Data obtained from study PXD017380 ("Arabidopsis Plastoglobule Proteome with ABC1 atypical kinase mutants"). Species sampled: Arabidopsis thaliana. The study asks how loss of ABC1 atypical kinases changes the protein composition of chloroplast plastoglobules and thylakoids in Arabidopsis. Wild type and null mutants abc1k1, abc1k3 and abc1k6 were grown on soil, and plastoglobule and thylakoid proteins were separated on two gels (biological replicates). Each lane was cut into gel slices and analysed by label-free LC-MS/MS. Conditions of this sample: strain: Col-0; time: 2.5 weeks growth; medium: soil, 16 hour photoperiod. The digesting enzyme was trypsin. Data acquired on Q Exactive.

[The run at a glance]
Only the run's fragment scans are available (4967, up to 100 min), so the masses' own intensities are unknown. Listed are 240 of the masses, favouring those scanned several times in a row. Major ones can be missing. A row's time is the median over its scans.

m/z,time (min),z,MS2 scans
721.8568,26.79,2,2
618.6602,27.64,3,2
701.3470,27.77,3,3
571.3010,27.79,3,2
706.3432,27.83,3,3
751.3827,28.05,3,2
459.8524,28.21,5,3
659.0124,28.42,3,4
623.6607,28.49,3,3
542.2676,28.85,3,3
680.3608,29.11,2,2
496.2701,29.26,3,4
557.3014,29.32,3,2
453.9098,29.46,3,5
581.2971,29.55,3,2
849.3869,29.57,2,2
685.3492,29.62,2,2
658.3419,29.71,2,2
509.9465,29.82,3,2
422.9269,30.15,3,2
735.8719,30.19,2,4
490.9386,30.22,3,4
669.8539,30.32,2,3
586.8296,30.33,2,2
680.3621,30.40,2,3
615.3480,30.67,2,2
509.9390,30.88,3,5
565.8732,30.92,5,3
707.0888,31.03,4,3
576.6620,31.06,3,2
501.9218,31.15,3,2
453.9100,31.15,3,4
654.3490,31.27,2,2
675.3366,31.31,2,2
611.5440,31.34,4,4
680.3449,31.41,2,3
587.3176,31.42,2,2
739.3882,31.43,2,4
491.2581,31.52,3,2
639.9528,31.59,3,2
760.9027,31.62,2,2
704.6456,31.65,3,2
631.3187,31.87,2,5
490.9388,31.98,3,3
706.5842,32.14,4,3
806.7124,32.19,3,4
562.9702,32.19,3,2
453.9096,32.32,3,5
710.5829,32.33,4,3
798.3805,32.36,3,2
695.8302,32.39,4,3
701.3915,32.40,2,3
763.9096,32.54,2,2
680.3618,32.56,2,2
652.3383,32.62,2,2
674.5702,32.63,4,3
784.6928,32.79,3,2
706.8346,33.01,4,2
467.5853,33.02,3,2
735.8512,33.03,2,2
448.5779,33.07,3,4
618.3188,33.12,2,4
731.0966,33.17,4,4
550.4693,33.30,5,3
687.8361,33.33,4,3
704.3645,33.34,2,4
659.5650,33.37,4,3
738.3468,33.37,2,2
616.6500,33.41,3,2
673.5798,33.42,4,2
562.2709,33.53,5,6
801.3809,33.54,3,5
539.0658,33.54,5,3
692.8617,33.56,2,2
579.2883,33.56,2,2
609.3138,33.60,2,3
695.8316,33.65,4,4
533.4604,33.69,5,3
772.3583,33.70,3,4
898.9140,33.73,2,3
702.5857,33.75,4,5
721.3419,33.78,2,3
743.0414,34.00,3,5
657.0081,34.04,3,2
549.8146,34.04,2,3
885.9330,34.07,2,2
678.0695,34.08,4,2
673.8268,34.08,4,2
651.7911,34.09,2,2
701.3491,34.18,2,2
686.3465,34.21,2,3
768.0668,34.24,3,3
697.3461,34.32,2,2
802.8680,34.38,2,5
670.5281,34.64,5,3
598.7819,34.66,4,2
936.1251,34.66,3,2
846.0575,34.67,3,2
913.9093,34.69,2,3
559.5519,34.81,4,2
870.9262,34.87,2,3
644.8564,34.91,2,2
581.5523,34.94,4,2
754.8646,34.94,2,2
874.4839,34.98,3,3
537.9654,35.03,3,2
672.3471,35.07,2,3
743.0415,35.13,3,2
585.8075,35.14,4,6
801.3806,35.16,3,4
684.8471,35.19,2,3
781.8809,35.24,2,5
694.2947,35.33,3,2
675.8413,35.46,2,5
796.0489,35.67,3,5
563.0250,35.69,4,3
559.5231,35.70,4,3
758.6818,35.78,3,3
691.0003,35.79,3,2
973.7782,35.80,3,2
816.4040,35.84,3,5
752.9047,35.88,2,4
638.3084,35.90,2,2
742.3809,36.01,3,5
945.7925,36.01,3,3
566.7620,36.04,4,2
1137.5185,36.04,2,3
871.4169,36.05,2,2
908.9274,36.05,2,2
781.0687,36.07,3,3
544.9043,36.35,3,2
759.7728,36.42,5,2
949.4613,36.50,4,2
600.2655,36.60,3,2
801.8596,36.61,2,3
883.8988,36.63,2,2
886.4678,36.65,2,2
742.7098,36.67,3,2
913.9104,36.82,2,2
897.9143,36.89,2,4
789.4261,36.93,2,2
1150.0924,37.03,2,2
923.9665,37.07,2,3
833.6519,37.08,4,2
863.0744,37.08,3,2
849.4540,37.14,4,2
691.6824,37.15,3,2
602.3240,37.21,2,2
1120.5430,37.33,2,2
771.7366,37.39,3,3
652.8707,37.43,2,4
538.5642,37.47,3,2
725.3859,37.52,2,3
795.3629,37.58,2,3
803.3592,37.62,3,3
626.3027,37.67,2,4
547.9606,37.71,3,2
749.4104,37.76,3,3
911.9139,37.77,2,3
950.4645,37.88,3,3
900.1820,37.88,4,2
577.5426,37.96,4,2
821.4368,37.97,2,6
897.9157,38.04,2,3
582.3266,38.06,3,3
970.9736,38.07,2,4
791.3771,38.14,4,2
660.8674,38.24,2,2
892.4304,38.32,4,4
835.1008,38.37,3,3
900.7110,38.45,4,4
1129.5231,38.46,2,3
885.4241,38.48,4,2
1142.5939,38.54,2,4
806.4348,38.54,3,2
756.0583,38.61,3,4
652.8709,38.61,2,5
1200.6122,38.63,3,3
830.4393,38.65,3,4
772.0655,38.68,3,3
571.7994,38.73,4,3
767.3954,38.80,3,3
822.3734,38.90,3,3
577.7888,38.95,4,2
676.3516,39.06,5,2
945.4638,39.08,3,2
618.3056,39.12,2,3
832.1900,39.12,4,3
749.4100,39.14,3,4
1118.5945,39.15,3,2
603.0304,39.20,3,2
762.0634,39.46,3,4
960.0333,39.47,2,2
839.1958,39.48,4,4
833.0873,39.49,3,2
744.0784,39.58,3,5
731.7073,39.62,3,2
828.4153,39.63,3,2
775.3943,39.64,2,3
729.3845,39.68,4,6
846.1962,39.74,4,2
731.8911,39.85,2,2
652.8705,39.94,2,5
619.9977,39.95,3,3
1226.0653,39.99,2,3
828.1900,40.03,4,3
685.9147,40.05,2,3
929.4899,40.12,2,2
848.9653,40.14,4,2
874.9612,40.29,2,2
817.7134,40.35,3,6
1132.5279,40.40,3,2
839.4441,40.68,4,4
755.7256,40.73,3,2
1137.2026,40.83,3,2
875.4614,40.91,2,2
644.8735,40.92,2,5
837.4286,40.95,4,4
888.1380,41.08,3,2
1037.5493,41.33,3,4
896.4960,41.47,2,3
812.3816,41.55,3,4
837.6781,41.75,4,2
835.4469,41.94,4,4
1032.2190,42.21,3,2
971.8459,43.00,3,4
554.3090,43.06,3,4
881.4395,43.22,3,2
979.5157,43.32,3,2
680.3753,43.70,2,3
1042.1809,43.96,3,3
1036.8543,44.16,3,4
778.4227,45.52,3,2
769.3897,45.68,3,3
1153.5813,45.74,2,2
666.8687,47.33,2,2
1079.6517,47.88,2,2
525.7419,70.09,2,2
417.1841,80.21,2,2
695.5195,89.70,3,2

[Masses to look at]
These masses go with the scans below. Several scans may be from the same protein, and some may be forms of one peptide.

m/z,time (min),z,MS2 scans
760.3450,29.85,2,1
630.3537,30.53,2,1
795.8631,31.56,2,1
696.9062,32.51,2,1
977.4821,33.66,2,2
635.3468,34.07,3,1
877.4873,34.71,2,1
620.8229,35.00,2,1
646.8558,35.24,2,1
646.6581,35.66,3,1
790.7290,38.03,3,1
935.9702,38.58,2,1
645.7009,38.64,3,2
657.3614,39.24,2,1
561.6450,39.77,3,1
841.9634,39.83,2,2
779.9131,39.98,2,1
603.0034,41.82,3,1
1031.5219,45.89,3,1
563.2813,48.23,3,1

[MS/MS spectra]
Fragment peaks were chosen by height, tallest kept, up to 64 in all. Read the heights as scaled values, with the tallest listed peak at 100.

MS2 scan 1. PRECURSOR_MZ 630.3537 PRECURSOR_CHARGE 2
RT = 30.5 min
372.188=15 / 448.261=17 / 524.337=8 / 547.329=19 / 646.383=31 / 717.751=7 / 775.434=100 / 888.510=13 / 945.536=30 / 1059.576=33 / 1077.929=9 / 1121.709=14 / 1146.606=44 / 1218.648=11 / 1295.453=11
Proposed sequence: ISNGIEVVSVSR [99%]
Source protein: Uncharacterized protein At1g32220, chloroplastic (At1g32220, Q9FVR6)
Peak identities: y5 at 547.329 | y6 at 646.383 | y7 at 775.434 | y8 at 888.510 | y9 at 945.536 | y10 at 1059.576 | y11 at 1146.606 | b4 at 372.188

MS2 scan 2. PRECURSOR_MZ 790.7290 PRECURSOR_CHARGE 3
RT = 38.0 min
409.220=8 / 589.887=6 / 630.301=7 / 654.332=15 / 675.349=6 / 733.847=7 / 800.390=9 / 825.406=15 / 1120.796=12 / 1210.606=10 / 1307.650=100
Proposed sequence: QVAANYVAM(ox)VPSGQIFDSSLEK [60%]
Source protein: Peptidyl-prolyl cis-trans isomerase FKBP16-3, chloroplastic (FKBP16-3, O22870), if the peptide is right
Peak identities: y7 at 825.406 | y11 at 1210.606 | y12 at 1307.650 | y12²⁺ at 654.332 | b8-NH3 at 800.390

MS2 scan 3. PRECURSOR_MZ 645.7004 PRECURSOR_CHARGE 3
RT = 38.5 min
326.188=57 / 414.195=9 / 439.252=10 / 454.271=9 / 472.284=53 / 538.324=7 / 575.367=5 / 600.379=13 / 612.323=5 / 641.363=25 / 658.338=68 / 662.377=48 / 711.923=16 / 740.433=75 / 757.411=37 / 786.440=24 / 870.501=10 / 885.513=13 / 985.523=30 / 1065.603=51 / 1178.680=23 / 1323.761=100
Proposed sequence: KVNGIEVPLDLVGEPLDK [90%]
Source protein: Uncharacterized protein At1g32220, chloroplastic (At1g32220, Q9FVR6)
Peak identities: y4 at 472.284 | y6 at 658.338 | y7 at 757.411 | y8 at 870.501 | y9 at 985.523 | b6 at 641.363 | b7 at 740.433 | b10 at 1065.603 | b11 at 1178.680 | y4-H2O at 454.271 | internal PLDLV at 538.324

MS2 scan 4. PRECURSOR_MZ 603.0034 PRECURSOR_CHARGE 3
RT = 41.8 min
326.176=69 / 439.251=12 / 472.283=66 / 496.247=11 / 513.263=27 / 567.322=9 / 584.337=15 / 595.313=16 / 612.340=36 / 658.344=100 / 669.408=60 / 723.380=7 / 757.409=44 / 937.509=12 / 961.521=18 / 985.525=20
Against scan 3, the neutral mass is about 128.09 Da lighter. The peaks in common include that scan's y4, y6, y7 and y9. Shifted by that mass: that scan's b6 to 513.263 (b5 here), b7 to 612.340 (b6 here), b10 to 937.509 (b9 here).
Proposed sequence: VNGIEVPLDLVGEPLDK [90%]
Source protein: Uncharacterized protein At1g32220, chloroplastic (At1g32220, Q9FVR6)
Peak identities: y4 at 472.283 | y6 at 658.344 | y7 at 757.409 | y9 at 985.525 | b5 at 513.263 | b6 at 612.340 | b9 at 937.509 | b5-NH3 at 496.247 | b6-NH3 at 595.313

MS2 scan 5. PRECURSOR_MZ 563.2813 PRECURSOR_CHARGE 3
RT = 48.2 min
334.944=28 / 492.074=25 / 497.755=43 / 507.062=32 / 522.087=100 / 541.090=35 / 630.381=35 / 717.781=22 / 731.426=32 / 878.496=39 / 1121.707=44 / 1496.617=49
Proposed sequence: DDDFFGIFTIEQIK [60%]
Source protein: Uncharacterized protein At1g32220, chloroplastic (At1g32220, Q9FVR6), if the peptide is right
Peak identities: y5 at 630.381 | y6 at 731.426 | y7 at 878.496

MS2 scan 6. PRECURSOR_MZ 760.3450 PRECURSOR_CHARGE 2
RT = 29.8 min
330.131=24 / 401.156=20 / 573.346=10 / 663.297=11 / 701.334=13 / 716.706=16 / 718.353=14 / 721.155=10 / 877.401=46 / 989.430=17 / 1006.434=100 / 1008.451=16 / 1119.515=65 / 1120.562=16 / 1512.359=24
Proposed sequence: AEEAIEDVEETER [90%]
Source protein: Probable plastid-lipid-associated protein 2, chloroplastic (PAP2, O49629)
Peak identities: y5 at 663.297 | y7 at 877.401 | y8 at 1006.434 | y9 at 1119.515 | b3 at 330.131

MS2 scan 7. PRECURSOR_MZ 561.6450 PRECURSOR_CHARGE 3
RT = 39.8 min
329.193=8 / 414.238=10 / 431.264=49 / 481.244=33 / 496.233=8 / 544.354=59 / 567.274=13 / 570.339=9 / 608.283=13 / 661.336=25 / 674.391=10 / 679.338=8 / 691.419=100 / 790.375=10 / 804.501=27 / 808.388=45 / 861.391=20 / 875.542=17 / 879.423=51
Proposed sequence: NPTPAPTEALFLLNGK [85%]
Source protein: Probable plastid-lipid-associated protein 2, chloroplastic (PAP2, O49629)
Peak identities: y4 at 431.264 | y5 at 544.354 | y6 at 691.419 | y7 at 804.501 | y8 at 875.542 | b5 at 481.244 | b7 at 679.338 | b8 at 808.388 | b9 at 879.423 | y4-NH3 at 414.238 | y6-NH3 at 674.391 | b7-H2O at 661.336 | b8-H2O at 790.375

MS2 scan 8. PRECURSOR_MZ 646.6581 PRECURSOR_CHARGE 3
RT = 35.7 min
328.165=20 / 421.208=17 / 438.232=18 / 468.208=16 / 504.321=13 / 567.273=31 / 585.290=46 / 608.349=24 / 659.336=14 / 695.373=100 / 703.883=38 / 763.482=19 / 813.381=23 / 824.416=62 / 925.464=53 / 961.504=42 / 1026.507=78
Proposed sequence: ELENVPMVTTESGLQYK [99%]
Source protein: Peptidyl-prolyl cis-trans isomerase FKBP16-3, chloroplastic (FKBP16-3, O22870)
Peak identities: y3 at 438.232 | y5 at 608.349 | y6 at 695.373 | y7 at 824.416 | y8 at 925.464 | y9 at 1026.507 | b5 at 585.290 | b7 at 813.381 | y3-NH3 at 421.208 | b4-H2O at 468.208 | b5-H2O at 567.273

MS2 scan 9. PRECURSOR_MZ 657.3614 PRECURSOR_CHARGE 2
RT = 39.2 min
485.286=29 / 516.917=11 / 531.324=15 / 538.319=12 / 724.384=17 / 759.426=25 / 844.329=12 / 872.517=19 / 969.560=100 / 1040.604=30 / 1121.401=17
Proposed sequence: WSAPIDIVADVK [90%]
Source protein: Uncharacterized protein At1g32220, chloroplastic (At1g32220, Q9FVR6)
Peak identities: y5 at 531.324 | y7 at 759.426 | y8 at 872.517 | y9 at 969.560 | y9²⁺ at 485.286 | y10 at 1040.604

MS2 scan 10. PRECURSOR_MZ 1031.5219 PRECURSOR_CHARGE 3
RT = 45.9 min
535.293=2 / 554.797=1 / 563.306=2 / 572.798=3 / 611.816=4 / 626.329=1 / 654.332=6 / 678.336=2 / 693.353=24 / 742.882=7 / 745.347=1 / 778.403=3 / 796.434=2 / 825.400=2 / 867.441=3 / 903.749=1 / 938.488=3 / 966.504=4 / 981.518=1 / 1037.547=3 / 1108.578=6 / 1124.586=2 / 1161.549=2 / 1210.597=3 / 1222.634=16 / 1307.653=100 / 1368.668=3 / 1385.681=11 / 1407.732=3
Proposed sequence: GPSPPVGFQVAANYVAMVPSGQIFDSSLEK [85%]
Source protein: Peptidyl-prolyl cis-trans isomerase FKBP16-3, chloroplastic (FKBP16-3, O22870)
Peak identities: y5 at 563.306 | y6 at 678.336 | y7 at 825.400 | y8 at 938.488 | y11 at 1210.597 | y12 at 1307.653 | y12²⁺ at 654.332 | b6 at 535.293 | b9 at 867.441 | b10 at 966.504 | b11 at 1037.547 | b12 at 1108.578 | b13 at 1222.634 | b14 at 1385.681 | b14-NH3 at 1368.668 | internal PPVGFQ at 626.329

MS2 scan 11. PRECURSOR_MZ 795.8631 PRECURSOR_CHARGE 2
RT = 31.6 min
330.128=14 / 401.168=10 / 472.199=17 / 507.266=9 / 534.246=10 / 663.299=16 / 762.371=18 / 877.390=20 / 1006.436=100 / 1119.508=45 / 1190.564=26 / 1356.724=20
Compared with scan 6, this peptide measures about 71.04 Da heavier. Recurring here: scan 6's y5, y7, y8 and y9. Moved by the same mass: scan 6's b3 to 401.168 (b4 here).
Proposed sequence: AAEEAIEDVEETER [99%]
Source protein: Probable plastid-lipid-associated protein 2, chloroplastic (PAP2, O49629)
Peak identities: y4 at 534.246 | y5 at 663.299 | y6 at 762.371 | y7 at 877.390 | y8 at 1006.436 | y9 at 1119.508 | y10 at 1190.564 | b4 at 401.168 | b5 at 472.199

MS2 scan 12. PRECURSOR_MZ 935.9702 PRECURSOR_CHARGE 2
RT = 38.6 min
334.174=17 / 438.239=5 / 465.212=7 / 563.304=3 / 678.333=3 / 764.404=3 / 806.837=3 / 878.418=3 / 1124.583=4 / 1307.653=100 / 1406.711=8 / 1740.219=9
Compared with scan 10, the neutral mass is about 1221.62 Da lighter. Shared peaks include that scan's y5, y6 and y12.
Proposed sequence: YVAMVPSGQIFDSSLEK [90%]
Source protein: Peptidyl-prolyl cis-trans isomerase FKBP16-3, chloroplastic (FKBP16-3, O22870)
Peak identities: y5 at 563.304 | y6 at 678.333 | y12 at 1307.653 | y13 at 1406.711 | b3 at 334.174 | b4 at 465.212

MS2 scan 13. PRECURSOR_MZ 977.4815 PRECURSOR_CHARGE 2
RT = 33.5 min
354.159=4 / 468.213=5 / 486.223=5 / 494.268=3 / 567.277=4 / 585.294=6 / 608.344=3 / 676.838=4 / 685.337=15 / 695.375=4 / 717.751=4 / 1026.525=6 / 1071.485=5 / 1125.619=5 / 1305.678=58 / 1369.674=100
Relative to scan 8, the neutral mass is about 16.00 Da heavier. Shared peaks include scan 8's b5, y5, y6 and y9.
Proposed sequence: ELENVPM(ox)VTTESGLQYK [90%]
Source protein: Peptidyl-prolyl cis-trans isomerase FKBP16-3, chloroplastic (FKBP16-3, O22870)
Peak identities: y5 at 608.344 | y6 at 695.375 | y9 at 1026.525 | y12 at 1369.674 | y12²⁺ at 685.337 | b4 at 486.223 | b5 at 585.294 | y12-CH4SO at 1305.678 | b4-H2O at 468.213 | b5-H2O at 567.277

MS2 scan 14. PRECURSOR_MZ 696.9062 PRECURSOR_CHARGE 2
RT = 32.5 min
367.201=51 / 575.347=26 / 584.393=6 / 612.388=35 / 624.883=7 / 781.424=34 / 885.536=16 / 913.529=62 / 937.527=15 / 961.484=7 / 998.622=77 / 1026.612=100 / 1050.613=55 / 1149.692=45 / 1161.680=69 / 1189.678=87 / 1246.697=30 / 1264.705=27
Proposed sequence: SGVVLRPGFIYGK [99%]
Source protein: Uncharacterized protein At1g32220, chloroplastic (At1g32220, Q9FVR6)
Peak identities: y3 at 367.201 | y7 at 781.424 | y8 at 937.527 | y9 at 1050.613 | y10 at 1149.692 | y10²⁺ at 575.347 | y11²⁺ at 624.883 | b6 at 612.388 | b9 at 913.529 | b10 at 1026.612 | b11 at 1189.678 | b12 at 1246.697 | a6 at 584.393 | a9 at 885.536 | a10 at 998.622 | a11 at 1161.680

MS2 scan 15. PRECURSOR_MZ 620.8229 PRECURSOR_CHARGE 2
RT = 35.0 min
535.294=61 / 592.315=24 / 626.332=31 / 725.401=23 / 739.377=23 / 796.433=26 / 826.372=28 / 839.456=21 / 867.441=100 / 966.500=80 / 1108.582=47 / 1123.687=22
Against scan 10, the neutral mass is about 1851.91 Da lighter. Recurring here: scan 10's b6, b9, b10 and b12.
Proposed sequence: GPSPPVGFQVAAN [98%]
Source protein: Peptidyl-prolyl cis-trans isomerase FKBP16-3, chloroplastic (FKBP16-3, O22870)
Peak identities: b6 at 535.294 | b7 at 592.315 | b8 at 739.377 | b9 at 867.441 | b10 at 966.500 | b12 at 1108.582 | internal PPVGFQ at 626.332

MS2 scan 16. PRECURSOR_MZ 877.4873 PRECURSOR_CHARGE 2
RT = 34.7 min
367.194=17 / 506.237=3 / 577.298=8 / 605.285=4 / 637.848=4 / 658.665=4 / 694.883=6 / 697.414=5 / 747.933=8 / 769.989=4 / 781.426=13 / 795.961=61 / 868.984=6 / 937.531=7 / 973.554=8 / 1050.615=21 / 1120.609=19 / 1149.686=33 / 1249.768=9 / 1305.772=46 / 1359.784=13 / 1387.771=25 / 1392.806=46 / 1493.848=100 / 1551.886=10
Compared with scan 14, this peptide measures about 361.16 Da heavier. Recurring here: scan 14's y3, y7, y8, y9 and y10. Shifted by that mass: that scan's b6 to 973.554 (b9 here), b10 to 1387.771 (b13 here).
Proposed sequence: YPTSGVVLRPGFIYGK [99%]
Source protein: Uncharacterized protein At1g32220, chloroplastic (At1g32220, Q9FVR6)
Peak identities: y3 at 367.194 | y7 at 781.426 | y8 at 937.531 | y9 at 1050.615 | y10 at 1149.686 | y12 at 1305.772 | y13 at 1392.806 | y14 at 1493.848 | y15²⁺ at 795.961 | b6 at 605.285 | b9 at 973.554 | b12²⁺ at 637.848 | b13 at 1387.771 | a6 at 577.298 | a13 at 1359.784 | precursor-NH3²⁺ at 868.984

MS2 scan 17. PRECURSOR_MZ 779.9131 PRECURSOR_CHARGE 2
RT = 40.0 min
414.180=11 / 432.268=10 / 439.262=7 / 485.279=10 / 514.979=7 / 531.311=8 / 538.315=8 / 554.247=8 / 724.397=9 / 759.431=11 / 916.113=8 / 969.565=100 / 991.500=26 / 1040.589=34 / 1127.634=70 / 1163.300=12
Against scan 9, the neutral mass is about 245.10 Da heavier. The peaks in common include that scan's y5, y7, y9, y9²⁺ and y10.
Proposed sequence: SASWSAPIDIVADVK [90%]
Source protein: Uncharacterized protein At1g32220, chloroplastic (At1g32220, Q9FVR6)
Peak identities: y5 at 531.311 | y7 at 759.431 | y9 at 969.565 | y9²⁺ at 485.279 | y10 at 1040.589 | y11 at 1127.634 | b4-H2O at 414.180

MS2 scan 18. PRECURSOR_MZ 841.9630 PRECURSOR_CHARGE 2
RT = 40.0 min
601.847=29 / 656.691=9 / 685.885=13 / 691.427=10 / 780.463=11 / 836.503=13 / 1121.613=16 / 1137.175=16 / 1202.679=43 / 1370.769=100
Proposed sequence: NPTPAPTEALFLLNGK [60%]
Source protein: Probable plastid-lipid-associated protein 2, chloroplastic (PAP2, O49629), if the peptide is right
Peak identities: y6 at 691.427 | y11 at 1202.679 | y11²⁺ at 601.847 | y13 at 1370.769 | y13²⁺ at 685.885

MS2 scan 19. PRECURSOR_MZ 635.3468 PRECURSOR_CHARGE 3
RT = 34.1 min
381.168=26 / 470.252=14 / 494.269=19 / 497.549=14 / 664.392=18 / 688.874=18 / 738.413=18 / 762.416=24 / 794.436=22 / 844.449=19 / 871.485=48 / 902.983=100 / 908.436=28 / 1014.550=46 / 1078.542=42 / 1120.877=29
Proposed sequence: VGSGQVIK(cam)GLDEGILSM(ox)K [40%]
Source protein: Peptidyl-prolyl cis-trans isomerase FKBP16-3, chloroplastic (FKBP16-3, O22870), if the peptide is right
Peak identities: y4 at 494.269 | y8 at 908.436 | y10 at 1078.542 | y12²⁺ at 688.874 | y13²⁺ at 738.413 | y17²⁺ at 902.983 | b15²⁺ at 762.416 | y10-CH4SO at 1014.550

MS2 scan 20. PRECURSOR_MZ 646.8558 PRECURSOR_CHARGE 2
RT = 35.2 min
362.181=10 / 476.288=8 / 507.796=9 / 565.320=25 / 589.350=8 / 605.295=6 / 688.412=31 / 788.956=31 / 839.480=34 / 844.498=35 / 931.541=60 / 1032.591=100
Compared with scan 16, this peptide measures about 461.26 Da lighter. The peaks in common include scan 16's b6. Moved by the same mass: that scan's y9 to 589.350 (y5 here), y10 to 688.412 (y6 here), y12 to 844.498 (y8 here), y13 to 931.541 (y9 here), y14 to 1032.591 (y10 here).
Proposed sequence: YPTSGVVLRPGF [99%]
Source protein: Uncharacterized protein At1g32220, chloroplastic (At1g32220, Q9FVR6)
Peak identities: y5 at 589.350 | y6 at 688.412 | y8 at 844.498 | y9 at 931.541 | y10 at 1032.591 | y11²⁺ at 565.320 | b6 at 605.295 | y10-H2O²⁺ at 507.796

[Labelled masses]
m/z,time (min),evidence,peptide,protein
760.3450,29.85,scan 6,AEEAIEDVEETER,PAP2
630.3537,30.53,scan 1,ISNGIEVVSVSR,At1g32220
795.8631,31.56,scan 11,AAEEAIEDVEETER,PAP2
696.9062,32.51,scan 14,SGVVLRPGFIYGK,At1g32220
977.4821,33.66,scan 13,ELENVPM(ox)VTTESGLQYK,FKBP16-3
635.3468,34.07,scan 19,VGSGQVIK(cam)GLDEGILSM(ox)K (only a guess),"FKBP16-3, if the peptide is right"
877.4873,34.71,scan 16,YPTSGVVLRPGFIYGK,At1g32220
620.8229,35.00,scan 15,GPSPPVGFQVAAN,FKBP16-3
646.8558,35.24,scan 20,YPTSGVVLRPGF,At1g32220
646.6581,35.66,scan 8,ELENVPMVTTESGLQYK,FKBP16-3
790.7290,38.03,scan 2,QVAANYVAM(ox)VPSGQIFDSSLEK (uncertain),"FKBP16-3, if the peptide is right"
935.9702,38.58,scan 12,YVAMVPSGQIFDSSLEK,FKBP16-3
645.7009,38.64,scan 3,KVNGIEVPLDLVGEPLDK,At1g32220
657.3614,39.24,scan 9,WSAPIDIVADVK,At1g32220
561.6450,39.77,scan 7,NPTPAPTEALFLLNGK,PAP2
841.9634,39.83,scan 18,NPTPAPTEALFLLNGK (uncertain),"PAP2, if the peptide is right"
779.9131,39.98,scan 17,SASWSAPIDIVADVK,At1g32220
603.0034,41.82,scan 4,VNGIEVPLDLVGEPLDK,At1g32220
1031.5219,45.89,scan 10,GPSPPVGFQVAANYVAMVPSGQIFDSSLEK,FKBP16-3
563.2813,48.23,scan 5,DDDFFGIFTIEQIK (uncertain),"At1g32220, if the peptide is right"

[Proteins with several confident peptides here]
- Scans 1, 3, 4, 9, 14, 16, 17 and 20: 8 peptides of Uncharacterized protein At1g32220, chloroplastic (At1g32220, Q9FVR6). These scans cover residues 47-61, 83-94, 200-215 and 217-234 of its 296 residues. Scan 5 may belong here too.
- Scans 6, 7 and 11: 3 peptides of Probable plastid-lipid-associated protein 2, chloroplastic (PAP2, O49629). These scans cover residues 72-85 and 122-137 of its 310 residues. Scan 18 may belong here too.
- Scans 8, 10, 12, 13 and 15: 4 peptides of Peptidyl-prolyl cis-trans isomerase FKBP16-3, chloroplastic (FKBP16-3, O22870). These scans cover residues 95-111 and 118-147 of its 223 residues. Scans 2 and 19 may belong here too.